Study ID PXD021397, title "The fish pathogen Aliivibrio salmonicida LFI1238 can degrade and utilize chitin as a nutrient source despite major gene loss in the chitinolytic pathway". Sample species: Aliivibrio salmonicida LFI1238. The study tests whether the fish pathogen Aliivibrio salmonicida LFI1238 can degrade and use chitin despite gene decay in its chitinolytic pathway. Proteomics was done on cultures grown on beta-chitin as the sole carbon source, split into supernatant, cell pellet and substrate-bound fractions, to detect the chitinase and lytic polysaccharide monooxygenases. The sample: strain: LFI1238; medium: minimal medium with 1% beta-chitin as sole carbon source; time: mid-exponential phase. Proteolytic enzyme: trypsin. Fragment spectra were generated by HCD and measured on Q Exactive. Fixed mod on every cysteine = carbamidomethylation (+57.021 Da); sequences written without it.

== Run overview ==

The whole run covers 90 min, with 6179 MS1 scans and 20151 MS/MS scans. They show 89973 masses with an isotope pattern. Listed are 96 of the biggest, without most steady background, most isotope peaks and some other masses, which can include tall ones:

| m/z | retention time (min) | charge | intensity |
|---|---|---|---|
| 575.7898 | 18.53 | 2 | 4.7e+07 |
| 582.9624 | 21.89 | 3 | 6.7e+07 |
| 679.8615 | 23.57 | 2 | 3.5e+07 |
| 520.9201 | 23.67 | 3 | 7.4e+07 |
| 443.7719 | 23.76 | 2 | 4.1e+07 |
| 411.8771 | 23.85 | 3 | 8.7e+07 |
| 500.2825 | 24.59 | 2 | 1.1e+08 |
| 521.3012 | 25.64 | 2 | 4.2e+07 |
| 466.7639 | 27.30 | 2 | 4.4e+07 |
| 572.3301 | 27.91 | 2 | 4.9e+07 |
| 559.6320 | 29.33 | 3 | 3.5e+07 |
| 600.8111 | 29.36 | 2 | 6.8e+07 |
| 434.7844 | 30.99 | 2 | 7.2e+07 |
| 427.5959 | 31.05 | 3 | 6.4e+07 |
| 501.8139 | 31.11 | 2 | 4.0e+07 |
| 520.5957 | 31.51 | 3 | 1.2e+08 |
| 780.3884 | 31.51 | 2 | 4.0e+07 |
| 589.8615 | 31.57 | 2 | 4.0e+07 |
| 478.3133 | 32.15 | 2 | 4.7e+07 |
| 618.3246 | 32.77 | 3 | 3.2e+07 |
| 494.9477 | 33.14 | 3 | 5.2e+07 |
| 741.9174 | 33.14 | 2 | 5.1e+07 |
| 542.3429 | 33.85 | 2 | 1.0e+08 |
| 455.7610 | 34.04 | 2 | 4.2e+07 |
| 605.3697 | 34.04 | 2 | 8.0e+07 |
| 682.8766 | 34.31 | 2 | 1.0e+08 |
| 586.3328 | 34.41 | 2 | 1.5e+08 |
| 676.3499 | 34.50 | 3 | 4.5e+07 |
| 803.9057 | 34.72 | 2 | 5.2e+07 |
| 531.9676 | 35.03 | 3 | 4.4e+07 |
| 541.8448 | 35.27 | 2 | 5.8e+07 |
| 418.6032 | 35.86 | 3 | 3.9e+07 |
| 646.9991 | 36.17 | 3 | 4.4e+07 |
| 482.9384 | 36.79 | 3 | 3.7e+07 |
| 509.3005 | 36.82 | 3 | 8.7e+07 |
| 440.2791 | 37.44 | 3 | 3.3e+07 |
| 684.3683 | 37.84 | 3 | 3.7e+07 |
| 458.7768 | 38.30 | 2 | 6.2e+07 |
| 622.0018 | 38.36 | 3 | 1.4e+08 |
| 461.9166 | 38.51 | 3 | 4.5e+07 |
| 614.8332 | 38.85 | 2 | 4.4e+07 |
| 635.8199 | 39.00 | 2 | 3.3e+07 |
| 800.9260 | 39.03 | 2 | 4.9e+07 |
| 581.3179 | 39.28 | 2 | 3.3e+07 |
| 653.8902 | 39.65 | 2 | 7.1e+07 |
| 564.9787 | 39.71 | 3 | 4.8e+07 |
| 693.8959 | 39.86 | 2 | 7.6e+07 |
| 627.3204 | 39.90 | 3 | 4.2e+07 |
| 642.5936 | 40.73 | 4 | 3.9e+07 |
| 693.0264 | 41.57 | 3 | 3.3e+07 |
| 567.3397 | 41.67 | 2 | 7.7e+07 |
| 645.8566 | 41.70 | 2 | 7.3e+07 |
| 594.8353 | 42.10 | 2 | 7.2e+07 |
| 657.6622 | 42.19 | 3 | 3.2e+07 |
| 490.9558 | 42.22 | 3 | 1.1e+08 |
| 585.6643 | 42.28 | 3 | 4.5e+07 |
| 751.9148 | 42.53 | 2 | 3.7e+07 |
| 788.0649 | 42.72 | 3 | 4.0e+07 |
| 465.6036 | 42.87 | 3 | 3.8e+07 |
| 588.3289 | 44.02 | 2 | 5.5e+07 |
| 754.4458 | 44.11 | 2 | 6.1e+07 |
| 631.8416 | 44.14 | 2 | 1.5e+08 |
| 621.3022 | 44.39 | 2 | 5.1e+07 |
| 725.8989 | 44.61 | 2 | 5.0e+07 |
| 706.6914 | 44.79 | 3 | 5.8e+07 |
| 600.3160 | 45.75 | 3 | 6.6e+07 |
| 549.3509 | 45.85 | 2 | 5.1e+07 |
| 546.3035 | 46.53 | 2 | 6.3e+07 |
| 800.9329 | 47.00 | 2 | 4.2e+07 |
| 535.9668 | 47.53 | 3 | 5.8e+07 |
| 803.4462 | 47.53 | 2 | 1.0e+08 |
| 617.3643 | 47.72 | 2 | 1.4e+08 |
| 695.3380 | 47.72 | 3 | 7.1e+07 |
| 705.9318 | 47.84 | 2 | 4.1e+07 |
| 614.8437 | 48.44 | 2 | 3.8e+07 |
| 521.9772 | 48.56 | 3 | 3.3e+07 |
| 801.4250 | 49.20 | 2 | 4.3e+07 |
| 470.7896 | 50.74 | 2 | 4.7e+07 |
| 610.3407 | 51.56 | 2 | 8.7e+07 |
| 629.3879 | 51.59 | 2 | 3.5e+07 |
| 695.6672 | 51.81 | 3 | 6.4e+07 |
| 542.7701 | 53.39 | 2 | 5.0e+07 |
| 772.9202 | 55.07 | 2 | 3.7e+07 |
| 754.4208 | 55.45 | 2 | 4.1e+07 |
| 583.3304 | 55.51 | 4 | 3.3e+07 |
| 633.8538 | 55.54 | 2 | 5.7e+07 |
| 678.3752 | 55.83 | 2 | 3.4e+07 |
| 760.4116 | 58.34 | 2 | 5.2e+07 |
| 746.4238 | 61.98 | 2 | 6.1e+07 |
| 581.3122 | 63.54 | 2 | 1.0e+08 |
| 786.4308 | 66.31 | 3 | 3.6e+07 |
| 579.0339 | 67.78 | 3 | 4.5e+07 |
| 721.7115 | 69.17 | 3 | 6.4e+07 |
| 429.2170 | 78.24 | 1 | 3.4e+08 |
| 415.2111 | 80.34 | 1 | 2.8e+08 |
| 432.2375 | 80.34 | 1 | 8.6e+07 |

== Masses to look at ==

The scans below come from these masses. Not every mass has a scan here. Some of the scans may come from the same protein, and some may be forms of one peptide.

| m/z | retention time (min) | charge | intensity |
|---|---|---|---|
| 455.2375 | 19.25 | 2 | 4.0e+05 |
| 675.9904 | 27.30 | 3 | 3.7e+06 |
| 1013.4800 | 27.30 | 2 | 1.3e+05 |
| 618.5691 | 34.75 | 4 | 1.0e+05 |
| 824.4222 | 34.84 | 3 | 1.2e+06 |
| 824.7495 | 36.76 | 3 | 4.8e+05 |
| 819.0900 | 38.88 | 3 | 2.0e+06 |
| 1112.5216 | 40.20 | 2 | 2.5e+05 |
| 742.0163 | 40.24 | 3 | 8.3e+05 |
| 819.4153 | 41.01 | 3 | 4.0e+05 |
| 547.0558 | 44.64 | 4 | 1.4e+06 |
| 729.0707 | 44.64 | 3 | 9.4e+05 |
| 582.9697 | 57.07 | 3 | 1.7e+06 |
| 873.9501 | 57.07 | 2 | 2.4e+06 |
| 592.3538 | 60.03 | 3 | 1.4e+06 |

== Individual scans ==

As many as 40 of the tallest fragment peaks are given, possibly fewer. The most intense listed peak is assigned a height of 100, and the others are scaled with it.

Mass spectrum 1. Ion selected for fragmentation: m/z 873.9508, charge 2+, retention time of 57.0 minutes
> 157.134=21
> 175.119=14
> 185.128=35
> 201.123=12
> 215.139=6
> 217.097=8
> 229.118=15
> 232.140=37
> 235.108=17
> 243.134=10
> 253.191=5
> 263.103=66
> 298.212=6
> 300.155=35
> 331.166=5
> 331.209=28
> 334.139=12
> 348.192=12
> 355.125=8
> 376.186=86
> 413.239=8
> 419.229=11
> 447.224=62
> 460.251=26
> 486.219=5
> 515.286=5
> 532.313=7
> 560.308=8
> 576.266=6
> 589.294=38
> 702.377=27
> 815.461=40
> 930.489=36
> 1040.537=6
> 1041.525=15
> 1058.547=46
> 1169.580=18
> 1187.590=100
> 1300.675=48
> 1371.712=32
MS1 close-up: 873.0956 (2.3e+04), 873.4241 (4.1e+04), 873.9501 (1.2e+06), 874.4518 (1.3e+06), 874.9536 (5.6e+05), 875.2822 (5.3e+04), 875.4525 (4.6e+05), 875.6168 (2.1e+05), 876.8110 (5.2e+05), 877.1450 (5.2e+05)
Peptide: FDIAIEQDLIEEVGR
Estimated probability: 99%
Protein: Phenylalanine--tRNA ligase beta subunit (pheT, B6EN07)
Fragment annotation:
> 157.134=21 (internal IA-CO)
> 175.119=14 (y1)
> 185.128=35 (internal IA)
> 201.123=12 (internal DI-CO)
> 215.139=6 (internal IE-CO)
> 217.097=8 (unknown)
> 229.118=15 (internal DI)
> 232.140=37 (y2)
> 235.108=17 (a2)
> 243.134=10 (internal IE)
> 253.191=5 (unknown)
> 263.103=66 (b2)
> 298.212=6 (internal IAI)
> 300.155=35 (internal DIA)
> 331.166=5 (unknown)
> 331.209=28 (y3)
> 334.139=12 (unknown)
> 348.192=12 (a3)
> 355.125=8 (unknown)
> 376.186=86 (b3)
> 413.239=8 (internal DIAI)
> 419.229=11 (a4)
> 447.224=62 (b4)
> 460.251=26 (y4)
> 486.219=5 (internal IEQD)
> 515.286=5 (unknown)
> 532.313=7 (a5)
> 560.308=8 (b5)
> 576.266=6 (unknown)
> 589.294=38 (y5)
> 702.377=27 (y6)
> 815.461=40 (y7)
> 930.489=36 (y8)
> 1040.537=6 (y9-H2O)
> 1041.525=15 (y9-NH3)
> 1058.547=46 (y9)
> 1169.580=18 (y10-H2O)
> 1187.590=100 (y10)
> 1300.675=48 (y11)
> 1371.712=32 (y12)

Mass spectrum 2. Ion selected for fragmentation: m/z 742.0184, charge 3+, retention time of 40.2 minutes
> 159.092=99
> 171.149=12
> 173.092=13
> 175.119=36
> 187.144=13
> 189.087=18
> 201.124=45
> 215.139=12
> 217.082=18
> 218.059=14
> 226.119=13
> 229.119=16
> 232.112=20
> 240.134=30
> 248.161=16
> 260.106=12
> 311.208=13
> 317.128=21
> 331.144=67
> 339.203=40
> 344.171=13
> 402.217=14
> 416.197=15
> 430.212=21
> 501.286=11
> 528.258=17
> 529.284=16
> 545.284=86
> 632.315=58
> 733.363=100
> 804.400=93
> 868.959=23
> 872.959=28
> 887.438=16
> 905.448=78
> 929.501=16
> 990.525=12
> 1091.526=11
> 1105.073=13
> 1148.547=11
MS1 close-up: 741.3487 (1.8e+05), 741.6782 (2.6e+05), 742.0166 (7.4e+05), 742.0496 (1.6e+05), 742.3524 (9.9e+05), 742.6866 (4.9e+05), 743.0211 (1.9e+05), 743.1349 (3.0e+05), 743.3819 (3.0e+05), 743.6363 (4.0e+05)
Peptide: LGCVVETTDTGWTATSPSWR
Estimated probability: 99%
Protein: Phenylalanine--tRNA ligase beta subunit (pheT, B6EN07)
Fragment annotation:
> 159.092=99 (imm W)
> 171.149=12 (unknown)
> 173.092=13 (internal TA)
> 175.119=36 (y1)
> 187.144=13 (unknown)
> 189.087=18 (internal TS)
> 201.124=45 (internal VE-CO)
> 215.139=12 (unknown)
> 217.082=18 (internal TD)
> 218.059=14 (internal GC)
> 226.119=13 (unknown)
> 229.119=16 (internal VE)
> 232.112=20 (internal CV-CO)
> 240.134=30 (unknown)
> 248.161=16 (unknown)
> 260.106=12 (internal CV)
> 311.208=13 (unknown)
> 317.128=21 (internal GCV)
> 331.144=67 (b3)
> 339.203=40 (unknown)
> 344.171=13 (y2-NH3)
> 402.217=14 (a4)
> 416.197=15 (internal GCVV)
> 430.212=21 (b4)
> 501.286=11 (a5)
> 528.258=17 (y4-NH3)
> 529.284=16 (b5)
> 545.284=86 (y4)
> 632.315=58 (y5)
> 733.363=100 (y6)
> 804.400=93 (y7)
> 868.959=23 (unknown)
> 872.959=28 (unknown)
> 887.438=16 (y8-H2O)
> 905.448=78 (y8)
> 929.501=16 (unknown)
> 990.525=12 (unknown)
> 1091.526=11 (y9)
> 1105.073=13 (unknown)
> 1148.547=11 (y10)

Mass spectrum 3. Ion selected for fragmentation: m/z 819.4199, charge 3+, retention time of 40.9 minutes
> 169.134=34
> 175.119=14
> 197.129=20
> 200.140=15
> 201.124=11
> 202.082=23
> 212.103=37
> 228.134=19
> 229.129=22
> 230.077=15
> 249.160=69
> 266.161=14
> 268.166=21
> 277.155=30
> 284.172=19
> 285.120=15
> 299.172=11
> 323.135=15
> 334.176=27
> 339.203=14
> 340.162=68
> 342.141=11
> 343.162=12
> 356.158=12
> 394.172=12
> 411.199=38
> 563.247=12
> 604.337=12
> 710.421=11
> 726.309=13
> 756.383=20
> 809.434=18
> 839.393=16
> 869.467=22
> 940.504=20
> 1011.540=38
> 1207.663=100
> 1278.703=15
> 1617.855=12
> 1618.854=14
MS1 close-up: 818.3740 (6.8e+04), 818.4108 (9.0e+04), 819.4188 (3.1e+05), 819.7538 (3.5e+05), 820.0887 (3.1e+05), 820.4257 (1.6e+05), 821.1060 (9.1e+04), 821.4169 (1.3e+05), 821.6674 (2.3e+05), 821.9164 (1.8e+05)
Peptide: IYGYNN(+0.98)IPNQAPVAALNMNLHK
Estimated probability: 55%
Not ruled out: IYGYN(+0.98)NIPNQAPVAALNMNLHK (prob. 40%)
The fragments leave the site open.
Protein: Phenylalanine--tRNA ligase beta subunit (pheT, B6EN07)
Fragment annotation (first sequence):
> 169.134=34 (internal PV-CO)
> 175.119=14 (unknown)
> 197.129=20 (internal PV)
> 200.140=15 (internal LN-CO)
> 201.124=11 (unknown)
> 202.082=23 (internal NN(+0.98)-CO)
> 212.103=37 (internal PN)
> 228.134=19 (internal LN)
> 229.129=22 (unknown)
> 230.077=15 (internal NN(+0.98))
> 249.160=69 (a2)
> 266.161=14 (y2-H2O)
> 268.166=21 (internal APV)
> 277.155=30 (b2)
> 284.172=19 (y2)
> 285.120=15 (unknown)
> 299.172=11 (internal ALN)
> 323.135=15 (unknown)
> 334.176=27 (b3)
> 339.203=14 (internal APVA)
> 340.162=68 (internal PNQ)
> 342.141=11 (unknown)
> 343.162=12 (internal NN(+0.98)I)
> 356.158=12 (unknown)
> 394.172=12 (unknown)
> 411.199=38 (internal PNQA)
> 563.247=12 (unknown)
> 604.337=12 (y11^2)
> 710.421=11 (unknown)
> 726.309=13 (b6)
> 756.383=20 (y6)
> 809.434=18 (y15^2)
> 839.393=16 (b7)
> 869.467=22 (y7)
> 940.504=20 (y8)
> 1011.540=38 (y9)
> 1207.663=100 (y11)
> 1278.703=15 (y12)
> 1617.855=12 (y15)
> 1618.854=14 (y15 iso1)

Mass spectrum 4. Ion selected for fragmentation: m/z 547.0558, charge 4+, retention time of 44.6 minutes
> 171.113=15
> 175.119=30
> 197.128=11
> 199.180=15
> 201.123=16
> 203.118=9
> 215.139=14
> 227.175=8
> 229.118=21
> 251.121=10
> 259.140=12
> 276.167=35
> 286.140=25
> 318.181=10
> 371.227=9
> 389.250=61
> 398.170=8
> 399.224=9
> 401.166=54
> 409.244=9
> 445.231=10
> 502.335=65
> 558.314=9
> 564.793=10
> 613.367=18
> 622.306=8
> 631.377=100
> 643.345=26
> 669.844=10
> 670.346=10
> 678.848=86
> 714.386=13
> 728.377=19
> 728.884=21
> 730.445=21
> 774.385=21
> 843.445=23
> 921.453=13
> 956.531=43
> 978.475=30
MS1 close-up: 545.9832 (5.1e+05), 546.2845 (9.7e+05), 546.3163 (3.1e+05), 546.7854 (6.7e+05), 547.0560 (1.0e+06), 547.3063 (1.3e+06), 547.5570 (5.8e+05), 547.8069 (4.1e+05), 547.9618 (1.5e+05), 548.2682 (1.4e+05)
Peptide: LDGLLGHHIPSTDVVEILTR
Estimated probability: 99%
Protein: Phenylalanine--tRNA ligase beta subunit (pheT, B6EN07)
Fragment annotation:
> 171.113=15 (unknown)
> 175.119=30 (y1)
> 197.128=11 (internal LT-H2O)
> 199.180=15 (internal LL-CO)
> 201.123=16 (a2)
> 203.118=9 (unknown)
> 215.139=14 (internal LT)
> 227.175=8 (internal LL)
> 229.118=21 (b2)
> 251.121=10 (unknown)
> 259.140=12 (y2-NH3)
> 276.167=35 (y2)
> 286.140=25 (b3)
> 318.181=10 (unknown)
> 371.227=9 (a4)
> 389.250=61 (y3)
> 398.170=8 (unknown)
> 399.224=9 (b4)
> 401.166=54 (internal PSTD)
> 409.244=9 (unknown)
> 445.231=10 (internal LGHH)
> 502.335=65 (y4)
> 558.314=9 (unknown)
> 564.793=10 (unknown)
> 613.367=18 (y5-H2O)
> 622.306=8 (unknown)
> 631.377=100 (y5)
> 643.345=26 (unknown)
> 669.844=10 (b13-H2O^2)
> 670.346=10 (b13-H2O^2 iso1)
> 678.848=86 (b13^2)
> 714.386=13 (unknown)
> 728.377=19 (b14^2)
> 728.884=21 (b14^2 iso1)
> 730.445=21 (y6)
> 774.385=21 (unknown)
> 843.445=23 (b8)
> 921.453=13 (unknown)
> 956.531=43 (b9)
> 978.475=30 (unknown)
Likely also present: LGFMSFYVK (2+, m/z 546.28): b2 at 171.113, b3 at 318.181, y3 at 409.244, y5 at 643.345, y6 at 774.385, y7 at 921.453, y8 at 978.475

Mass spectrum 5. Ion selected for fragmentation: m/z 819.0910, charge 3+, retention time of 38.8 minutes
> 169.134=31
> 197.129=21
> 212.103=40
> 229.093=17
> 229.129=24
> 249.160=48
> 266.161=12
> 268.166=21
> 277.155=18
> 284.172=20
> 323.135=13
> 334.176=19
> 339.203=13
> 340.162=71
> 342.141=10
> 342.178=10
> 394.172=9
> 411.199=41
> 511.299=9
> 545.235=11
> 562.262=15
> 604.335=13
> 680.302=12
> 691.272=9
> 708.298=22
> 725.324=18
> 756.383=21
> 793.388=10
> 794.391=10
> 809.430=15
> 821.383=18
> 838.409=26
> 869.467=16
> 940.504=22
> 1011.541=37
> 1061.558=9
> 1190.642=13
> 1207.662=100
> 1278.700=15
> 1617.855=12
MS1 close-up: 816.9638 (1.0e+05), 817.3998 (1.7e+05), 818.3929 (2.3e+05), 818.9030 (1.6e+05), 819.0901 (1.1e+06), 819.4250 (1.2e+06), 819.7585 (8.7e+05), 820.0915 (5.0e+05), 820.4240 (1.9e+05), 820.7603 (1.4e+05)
Peptide: IYGYNNIPNQAPVAALNMNLHK
Estimated probability: 99%
Protein: Phenylalanine--tRNA ligase beta subunit (pheT, B6EN07)
Fragment annotation:
> 169.134=31 (internal PV-CO)
> 197.129=21 (internal PV)
> 212.103=40 (internal PN)
> 229.093=17 (internal NN)
> 229.129=24 (unknown)
> 249.160=48 (a2)
> 266.161=12 (y2-H2O)
> 268.166=21 (internal APV)
> 277.155=18 (b2)
> 284.172=20 (y2)
> 323.135=13 (unknown)
> 334.176=19 (b3)
> 339.203=13 (internal APVA)
> 340.162=71 (internal PNQ)
> 342.141=10 (unknown)
> 342.178=10 (internal NNI)
> 394.172=9 (unknown)
> 411.199=41 (internal PNQA)
> 511.299=9 (y4)
> 545.235=11 (unknown)
> 562.262=15 (unknown)
> 604.335=13 (y11^2)
> 680.302=12 (unknown)
> 691.272=9 (unknown)
> 708.298=22 (b6-NH3)
> 725.324=18 (b6)
> 756.383=21 (y6)
> 793.388=10 (unknown)
> 794.391=10 (unknown)
> 809.430=15 (y15^2)
> 821.383=18 (b7-NH3)
> 838.409=26 (b7)
> 869.467=16 (y7)
> 940.504=22 (y8)
> 1011.541=37 (y9)
> 1061.558=9 (unknown)
> 1190.642=13 (y11-NH3)
> 1207.662=100 (y11)
> 1278.700=15 (y12)
> 1617.855=12 (y15)

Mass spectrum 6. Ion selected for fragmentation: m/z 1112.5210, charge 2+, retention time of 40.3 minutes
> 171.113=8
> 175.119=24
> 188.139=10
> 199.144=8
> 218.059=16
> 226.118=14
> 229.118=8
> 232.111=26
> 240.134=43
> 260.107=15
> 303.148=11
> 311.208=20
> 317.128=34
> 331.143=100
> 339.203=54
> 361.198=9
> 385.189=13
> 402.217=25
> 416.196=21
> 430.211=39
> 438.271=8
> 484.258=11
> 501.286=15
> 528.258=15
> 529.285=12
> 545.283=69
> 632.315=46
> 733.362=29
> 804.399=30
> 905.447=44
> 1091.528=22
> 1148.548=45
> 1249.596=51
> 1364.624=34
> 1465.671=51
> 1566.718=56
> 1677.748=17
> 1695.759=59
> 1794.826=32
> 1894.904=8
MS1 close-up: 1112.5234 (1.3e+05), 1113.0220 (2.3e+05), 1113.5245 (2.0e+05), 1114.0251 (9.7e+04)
Same neutral mass as scan 2, in a different charge state and at about the same time. The peaks in common include that scan's y1, y4, y5, y6, y7, y8, y9 and y10.
Peptide: LGCVVETTDTGWTATSPSWR
Estimated probability: 99%
Protein: Phenylalanine--tRNA ligase beta subunit (pheT, B6EN07)
Fragment annotation:
> 171.113=8 (b2)
> 175.119=24 (y1)
> 188.139=10 (unknown)
> 199.144=8 (internal VV)
> 218.059=16 (internal GC)
> 226.118=14 (unknown)
> 229.118=8 (internal VE)
> 232.111=26 (internal CV-CO)
> 240.134=43 (unknown)
> 260.107=15 (internal CV)
> 303.148=11 (a3)
> 311.208=20 (unknown)
> 317.128=34 (internal GCV)
> 331.143=100 (b3)
> 339.203=54 (unknown)
> 361.198=9 (y2)
> 385.189=13 (unknown)
> 402.217=25 (a4)
> 416.196=21 (internal GCVV)
> 430.211=39 (b4)
> 438.271=8 (unknown)
> 484.258=11 (unknown)
> 501.286=15 (a5)
> 528.258=15 (y4-NH3)
> 529.285=12 (b5)
> 545.283=69 (y4)
> 632.315=46 (y5)
> 733.362=29 (y6)
> 804.399=30 (y7)
> 905.447=44 (y8)
> 1091.528=22 (y9)
> 1148.548=45 (y10)
> 1249.596=51 (y11)
> 1364.624=34 (y12)
> 1465.671=51 (y13)
> 1566.718=56 (y14)
> 1677.748=17 (y15-H2O)
> 1695.759=59 (y15)
> 1794.826=32 (y16)
> 1894.904=8 (unknown)

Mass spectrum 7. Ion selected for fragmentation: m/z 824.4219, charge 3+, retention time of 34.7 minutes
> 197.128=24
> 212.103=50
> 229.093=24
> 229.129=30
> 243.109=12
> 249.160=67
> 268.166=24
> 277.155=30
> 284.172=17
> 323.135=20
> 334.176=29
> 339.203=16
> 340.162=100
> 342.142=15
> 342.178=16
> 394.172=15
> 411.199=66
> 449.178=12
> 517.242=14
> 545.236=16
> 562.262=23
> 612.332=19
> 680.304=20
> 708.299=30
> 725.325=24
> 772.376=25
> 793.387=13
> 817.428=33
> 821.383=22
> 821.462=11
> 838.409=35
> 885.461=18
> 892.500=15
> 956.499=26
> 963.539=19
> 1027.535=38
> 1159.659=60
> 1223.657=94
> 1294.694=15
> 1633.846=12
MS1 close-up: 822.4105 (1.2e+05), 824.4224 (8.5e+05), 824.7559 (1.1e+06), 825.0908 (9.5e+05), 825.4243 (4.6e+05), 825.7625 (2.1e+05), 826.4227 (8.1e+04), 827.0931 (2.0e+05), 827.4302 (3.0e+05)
Against scan 5, this peptide measures about 15.99 Da heavier. The peaks in common include that scan's b2, b3, b6, b7 and y2. Shifted by that mass: scan 5's y6 to 772.376, y7 to 885.461, y8 to 956.499, y9 to 1027.535, y11 to 1223.657.
Peptide: IYGYNNIPNQAPVAALNM(+15.99)NLHK
Estimated probability: 99%
Protein: Phenylalanine--tRNA ligase beta subunit (pheT, B6EN07)
Fragment annotation:
> 197.128=24 (internal PV)
> 212.103=50 (internal PN)
> 229.093=24 (internal NN)
> 229.129=30 (unknown)
> 243.109=12 (internal NQ)
> 249.160=67 (a2)
> 268.166=24 (internal APV)
> 277.155=30 (b2)
> 284.172=17 (y2)
> 323.135=20 (unknown)
> 334.176=29 (b3)
> 339.203=16 (internal APVA)
> 340.162=100 (internal PNQ)
> 342.142=15 (unknown)
> 342.178=16 (internal NNI)
> 394.172=15 (unknown)
> 411.199=66 (internal PNQA)
> 449.178=12 (internal GYNN)
> 517.242=14 (unknown)
> 545.236=16 (unknown)
> 562.262=23 (unknown)
> 612.332=19 (y11^2)
> 680.304=20 (unknown)
> 708.299=30 (b6-NH3)
> 725.325=24 (b6)
> 772.376=25 (y6)
> 793.387=13 (unknown)
> 817.428=33 (y15^2)
> 821.383=22 (b7-NH3)
> 821.462=11 (y7-CH4SO)
> 838.409=35 (b7)
> 885.461=18 (y7)
> 892.500=15 (y8-CH4SO)
> 956.499=26 (y8)
> 963.539=19 (y9-CH4SO)
> 1027.535=38 (y9)
> 1159.659=60 (y11-CH4SO)
> 1223.657=94 (y11)
> 1294.694=15 (y12)
> 1633.846=12 (y15)

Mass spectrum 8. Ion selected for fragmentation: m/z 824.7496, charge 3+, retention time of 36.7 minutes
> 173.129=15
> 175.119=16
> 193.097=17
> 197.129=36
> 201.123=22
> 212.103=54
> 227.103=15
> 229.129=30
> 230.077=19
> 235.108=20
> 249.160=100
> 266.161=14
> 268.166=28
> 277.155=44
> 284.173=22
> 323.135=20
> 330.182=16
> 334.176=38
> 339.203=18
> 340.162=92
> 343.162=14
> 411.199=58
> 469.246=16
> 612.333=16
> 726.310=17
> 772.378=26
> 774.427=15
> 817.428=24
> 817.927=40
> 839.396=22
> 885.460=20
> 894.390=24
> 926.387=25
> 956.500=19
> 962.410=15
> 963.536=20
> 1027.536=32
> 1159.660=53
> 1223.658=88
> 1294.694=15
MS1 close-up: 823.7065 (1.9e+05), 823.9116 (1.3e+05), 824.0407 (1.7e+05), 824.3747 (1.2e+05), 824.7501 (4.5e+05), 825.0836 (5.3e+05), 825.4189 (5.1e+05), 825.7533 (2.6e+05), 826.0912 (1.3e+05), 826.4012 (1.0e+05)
Compared with scan 7, this peptide measures about 0.98 Da heavier. The peaks in common include scan 7's y6, y7, y8, y9, y11, y11^2, y12 and y15^2. Moved by the same mass: that scan's b6 to 726.310, b7 to 839.396.
Peptide: IYGYNN(+0.98)IPNQAPVAALNM(+15.99)NLHK
Estimated probability: 55%
Not ruled out: IYGYN(+0.98)NIPNQAPVAALNM(+15.99)NLHK (prob. 40%)
The fragments leave the site open.
Protein: Phenylalanine--tRNA ligase beta subunit (pheT, B6EN07)
Fragment annotation (first sequence):
> 173.129=15 (unknown)
> 175.119=16 (unknown)
> 193.097=17 (unknown)
> 197.129=36 (internal PV)
> 201.123=22 (unknown)
> 212.103=54 (internal PN)
> 227.103=15 (unknown)
> 229.129=30 (unknown)
> 230.077=19 (internal NN(+0.98))
> 235.108=20 (unknown)
> 249.160=100 (a2)
> 266.161=14 (y2-H2O)
> 268.166=28 (internal APV)
> 277.155=44 (b2)
> 284.173=22 (y2)
> 323.135=20 (unknown)
> 330.182=16 (unknown)
> 334.176=38 (b3)
> 339.203=18 (internal APVA)
> 340.162=92 (internal PNQ)
> 343.162=14 (internal NN(+0.98)I)
> 411.199=58 (internal PNQA)
> 469.246=16 (unknown)
> 612.333=16 (y11^2)
> 726.310=17 (b6)
> 772.378=26 (y6)
> 774.427=15 (unknown)
> 817.428=24 (y15^2)
> 817.927=40 (y15^2 iso1)
> 839.396=22 (b7)
> 885.460=20 (y7)
> 894.390=24 (unknown)
> 926.387=25 (unknown)
> 956.500=19 (y8)
> 962.410=15 (unknown)
> 963.536=20 (y9-CH4SO)
> 1027.536=32 (y9)
> 1159.660=53 (y11-CH4SO)
> 1223.658=88 (y11)
> 1294.694=15 (y12)

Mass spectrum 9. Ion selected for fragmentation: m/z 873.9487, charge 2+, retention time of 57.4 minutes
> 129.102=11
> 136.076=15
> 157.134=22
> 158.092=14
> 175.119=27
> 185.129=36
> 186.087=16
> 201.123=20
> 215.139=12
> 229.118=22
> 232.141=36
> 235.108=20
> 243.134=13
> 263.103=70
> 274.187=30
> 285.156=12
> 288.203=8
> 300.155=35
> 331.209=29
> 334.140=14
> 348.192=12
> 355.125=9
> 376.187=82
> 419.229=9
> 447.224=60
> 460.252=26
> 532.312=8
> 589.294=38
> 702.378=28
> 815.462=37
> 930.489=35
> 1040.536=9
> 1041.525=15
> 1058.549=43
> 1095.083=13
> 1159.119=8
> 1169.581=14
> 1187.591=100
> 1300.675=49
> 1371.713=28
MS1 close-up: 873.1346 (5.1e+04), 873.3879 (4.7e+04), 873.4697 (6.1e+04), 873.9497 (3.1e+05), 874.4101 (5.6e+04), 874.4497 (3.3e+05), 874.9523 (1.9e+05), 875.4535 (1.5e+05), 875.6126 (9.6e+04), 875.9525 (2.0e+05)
The same precursor as scan 1 and at about the same time. The peaks in common include that scan's y5, y6, y7, y8, y9, y10, y11 and y12.
Peptide: FDIAIEQDLIEEVGR
Estimated probability: 99%
Protein: Phenylalanine--tRNA ligase beta subunit (pheT, B6EN07)
Fragment annotation:
> 129.102=11 (unknown)
> 136.076=15 (unknown)
> 157.134=22 (internal IA-CO)
> 158.092=14 (y1-NH3)
> 175.119=27 (y1)
> 185.129=36 (internal IA)
> 186.087=16 (unknown)
> 201.123=20 (internal DI-CO)
> 215.139=12 (internal IE-CO)
> 229.118=22 (internal DI)
> 232.141=36 (y2)
> 235.108=20 (a2)
> 243.134=13 (internal IE)
> 263.103=70 (b2)
> 274.187=30 (unknown)
> 285.156=12 (unknown)
> 288.203=8 (unknown)
> 300.155=35 (internal DIA)
> 331.209=29 (y3)
> 334.140=14 (unknown)
> 348.192=12 (a3)
> 355.125=9 (unknown)
> 376.187=82 (b3)
> 419.229=9 (a4)
> 447.224=60 (b4)
> 460.252=26 (y4)
> 532.312=8 (unknown)
> 589.294=38 (y5)
> 702.378=28 (y6)
> 815.462=37 (y7)
> 930.489=35 (y8)
> 1040.536=9 (y9-H2O)
> 1041.525=15 (y9-NH3)
> 1058.549=43 (y9)
> 1095.083=13 (unknown)
> 1159.119=8 (unknown)
> 1169.581=14 (y10-H2O)
> 1187.591=100 (y10)
> 1300.675=49 (y11)
> 1371.713=28 (y12)

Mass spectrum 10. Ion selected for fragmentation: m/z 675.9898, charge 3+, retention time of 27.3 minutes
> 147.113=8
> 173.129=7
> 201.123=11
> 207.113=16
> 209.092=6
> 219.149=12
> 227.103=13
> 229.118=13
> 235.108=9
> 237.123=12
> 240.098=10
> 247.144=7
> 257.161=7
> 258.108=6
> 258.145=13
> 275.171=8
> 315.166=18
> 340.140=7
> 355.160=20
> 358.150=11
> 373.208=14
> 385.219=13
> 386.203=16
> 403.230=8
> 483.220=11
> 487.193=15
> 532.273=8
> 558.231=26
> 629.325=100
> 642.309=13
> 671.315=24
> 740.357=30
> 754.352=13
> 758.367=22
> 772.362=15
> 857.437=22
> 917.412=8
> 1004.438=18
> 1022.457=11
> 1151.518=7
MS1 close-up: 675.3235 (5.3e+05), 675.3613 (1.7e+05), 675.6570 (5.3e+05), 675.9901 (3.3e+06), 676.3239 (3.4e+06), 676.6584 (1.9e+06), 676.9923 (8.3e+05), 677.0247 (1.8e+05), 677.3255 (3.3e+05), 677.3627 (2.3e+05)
Peptide: GYHEAITYSFVEPEQQK
Estimated probability: 99%
Protein: Phenylalanine--tRNA ligase beta subunit (pheT, B6EN07)
Fragment annotation:
> 147.113=8 (y1)
> 173.129=7 (unknown)
> 201.123=11 (internal VE-CO)
> 207.113=16 (internal SF-CO)
> 209.092=6 (internal EP-H2O)
> 219.149=12 (internal FV-CO)
> 227.103=13 (internal EP)
> 229.118=13 (internal VE)
> 235.108=9 (internal SF)
> 237.123=12 (unknown)
> 240.098=10 (internal EQ-H2O)
> 247.144=7 (internal FV)
> 257.161=7 (y2-H2O)
> 258.108=6 (internal EQ)
> 258.145=13 (y2-NH3)
> 275.171=8 (y2)
> 315.166=18 (y5^2)
> 340.140=7 (b3-H2O)
> 355.160=20 (internal PEQ)
> 358.150=11 (b3)
> 373.208=14 (unknown)
> 385.219=13 (y3-H2O)
> 386.203=16 (y3-NH3)
> 403.230=8 (y3)
> 483.220=11 (internal PEQQ)
> 487.193=15 (b4)
> 532.273=8 (y4)
> 558.231=26 (b5)
> 629.325=100 (y5)
> 642.309=13 (unknown)
> 671.315=24 (b6)
> 740.357=30 (y6-H2O)
> 754.352=13 (b7-H2O)
> 758.367=22 (y6)
> 772.362=15 (b7)
> 857.437=22 (y7)
> 917.412=8 (b8-H2O)
> 1004.438=18 (b9-H2O)
> 1022.457=11 (b9)
> 1151.518=7 (b10-H2O)

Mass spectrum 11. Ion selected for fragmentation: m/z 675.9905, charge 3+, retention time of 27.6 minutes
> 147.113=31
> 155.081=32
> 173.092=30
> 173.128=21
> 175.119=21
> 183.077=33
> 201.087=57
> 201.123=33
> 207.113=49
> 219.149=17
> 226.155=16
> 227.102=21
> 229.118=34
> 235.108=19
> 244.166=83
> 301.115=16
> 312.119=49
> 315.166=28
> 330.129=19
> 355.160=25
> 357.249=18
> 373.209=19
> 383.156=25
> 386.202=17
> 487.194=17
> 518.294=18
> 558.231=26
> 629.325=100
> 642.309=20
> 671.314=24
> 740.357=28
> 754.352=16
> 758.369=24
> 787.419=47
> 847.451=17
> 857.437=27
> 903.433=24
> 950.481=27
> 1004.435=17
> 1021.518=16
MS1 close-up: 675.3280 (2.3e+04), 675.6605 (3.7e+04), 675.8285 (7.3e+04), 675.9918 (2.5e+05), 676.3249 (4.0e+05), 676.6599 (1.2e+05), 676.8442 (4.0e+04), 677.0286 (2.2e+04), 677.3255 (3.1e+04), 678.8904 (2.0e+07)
The same precursor as scan 10 and at about the same time. Shared peaks include that scan's b4, b5, b6, y1, y5, y5^2, y6 and y7.
Peptide: GYHEAITYSFVEPEQQK
Estimated probability: 99%
Protein: Phenylalanine--tRNA ligase beta subunit (pheT, B6EN07)
Fragment annotation:
> 147.113=31 (y1)
> 155.081=32 (unknown)
> 173.092=30 (unknown)
> 173.128=21 (unknown)
> 175.119=21 (unknown)
> 183.077=33 (unknown)
> 201.087=57 (unknown)
> 201.123=33 (unknown)
> 207.113=49 (unknown)
> 219.149=17 (unknown)
> 226.155=16 (unknown)
> 227.102=21 (unknown)
> 229.118=34 (unknown)
> 235.108=19 (unknown)
> 244.166=83 (unknown)
> 301.115=16 (unknown)
> 312.119=49 (unknown)
> 315.166=28 (y5^2)
> 330.129=19 (unknown)
> 355.160=25 (internal PEQ)
> 357.249=18 (unknown)
> 373.209=19 (unknown)
> 383.156=25 (unknown)
> 386.202=17 (y3-NH3)
> 487.194=17 (b4)
> 518.294=18 (unknown)
> 558.231=26 (b5)
> 629.325=100 (y5)
> 642.309=20 (unknown)
> 671.314=24 (b6)
> 740.357=28 (y6-H2O)
> 754.352=16 (b7-H2O)
> 758.369=24 (y6)
> 787.419=47 (unknown)
> 847.451=17 (unknown)
> 857.437=27 (y7)
> 903.433=24 (y15^2)
> 950.481=27 (unknown)
> 1004.435=17 (unknown)
> 1021.518=16 (unknown)

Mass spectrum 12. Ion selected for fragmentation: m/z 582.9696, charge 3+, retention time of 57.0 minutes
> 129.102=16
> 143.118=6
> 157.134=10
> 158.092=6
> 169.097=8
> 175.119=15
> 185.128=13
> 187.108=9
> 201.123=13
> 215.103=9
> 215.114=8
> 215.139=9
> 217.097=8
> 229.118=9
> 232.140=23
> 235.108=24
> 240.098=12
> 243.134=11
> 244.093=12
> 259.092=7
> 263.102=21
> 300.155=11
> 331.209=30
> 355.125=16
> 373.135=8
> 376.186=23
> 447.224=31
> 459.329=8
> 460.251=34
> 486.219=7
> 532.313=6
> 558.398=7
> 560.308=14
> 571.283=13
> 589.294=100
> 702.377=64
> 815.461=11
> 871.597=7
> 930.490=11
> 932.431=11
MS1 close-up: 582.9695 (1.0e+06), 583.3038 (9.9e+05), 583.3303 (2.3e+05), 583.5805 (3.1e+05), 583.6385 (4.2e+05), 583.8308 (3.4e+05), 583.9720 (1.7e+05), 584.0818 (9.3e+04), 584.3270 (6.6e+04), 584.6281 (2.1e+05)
Same neutral mass as scan 1, in a different charge state and at about the same time. The peaks in common include scan 1's y1, y2, y3, y4, y5, y6, y7 and y8.
Peptide: FDIAIEQDLIEEVGR
Estimated probability: 99%
Protein: Phenylalanine--tRNA ligase beta subunit (pheT, B6EN07)
Fragment annotation:
> 129.102=16 (unknown)
> 143.118=6 (unknown)
> 157.134=10 (internal IA-CO)
> 158.092=6 (y1-NH3)
> 169.097=8 (unknown)
> 175.119=15 (y1)
> 185.128=13 (internal IA)
> 187.108=9 (unknown)
> 201.123=13 (internal DI-CO)
> 215.103=9 (unknown)
> 215.114=8 (y2-NH3)
> 215.139=9 (internal IE-CO)
> 217.097=8 (unknown)
> 229.118=9 (internal DI)
> 232.140=23 (y2)
> 235.108=24 (a2)
> 240.098=12 (unknown)
> 243.134=11 (internal IE)
> 244.093=12 (internal QD)
> 259.092=7 (internal EE)
> 263.102=21 (b2)
> 300.155=11 (internal DIA)
> 331.209=30 (y3)
> 355.125=16 (internal EQD-H2O)
> 373.135=8 (internal EQD)
> 376.186=23 (b3)
> 447.224=31 (b4)
> 459.329=8 (unknown)
> 460.251=34 (y4)
> 486.219=7 (internal IEQD)
> 532.313=6 (a5)
> 558.398=7 (unknown)
> 560.308=14 (b5)
> 571.283=13 (y5-H2O)
> 589.294=100 (y5)
> 702.377=64 (y6)
> 815.461=11 (y7)
> 871.597=7 (unknown)
> 930.490=11 (y8)
> 932.431=11 (b8)

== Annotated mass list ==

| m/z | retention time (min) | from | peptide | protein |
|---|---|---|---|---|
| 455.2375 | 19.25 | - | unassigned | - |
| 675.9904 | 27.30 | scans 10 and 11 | GYHEAITYSFVEPEQQK | pheT |
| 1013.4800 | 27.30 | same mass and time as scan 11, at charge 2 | GYHEAITYSFVEPEQQK | pheT |
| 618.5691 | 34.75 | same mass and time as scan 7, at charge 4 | IYGYNNIPNQAPVAALNM(+15.99)NLHK | pheT |
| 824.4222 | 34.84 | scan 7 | IYGYNNIPNQAPVAALNM(+15.99)NLHK | pheT |
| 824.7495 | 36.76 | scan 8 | IYGYNN(+0.98)IPNQAPVAALNM(+15.99)NLHK (site uncertain) | pheT |
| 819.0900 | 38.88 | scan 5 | IYGYNNIPNQAPVAALNMNLHK | pheT |
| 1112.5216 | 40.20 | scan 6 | LGCVVETTDTGWTATSPSWR | pheT |
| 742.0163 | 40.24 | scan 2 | LGCVVETTDTGWTATSPSWR | pheT |
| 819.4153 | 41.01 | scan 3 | IYGYNN(+0.98)IPNQAPVAALNMNLHK (site uncertain) | pheT |
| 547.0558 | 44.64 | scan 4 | LDGLLGHHIPSTDVVEILTR | pheT |
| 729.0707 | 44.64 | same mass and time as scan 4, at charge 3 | LDGLLGHHIPSTDVVEILTR | pheT |
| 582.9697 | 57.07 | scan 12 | FDIAIEQDLIEEVGR | pheT |
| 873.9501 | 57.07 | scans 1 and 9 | FDIAIEQDLIEEVGR | pheT |
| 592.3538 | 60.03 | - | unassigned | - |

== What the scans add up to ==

- Scans 1, 2, 3, 4, 5, 6, 7, 8, 9, 10, 11 and 12: 5 peptides of Phenylalanine--tRNA ligase beta subunit (pheT, B6EN07). These scans cover residues 413-489 and 506-522 of its 795 residues.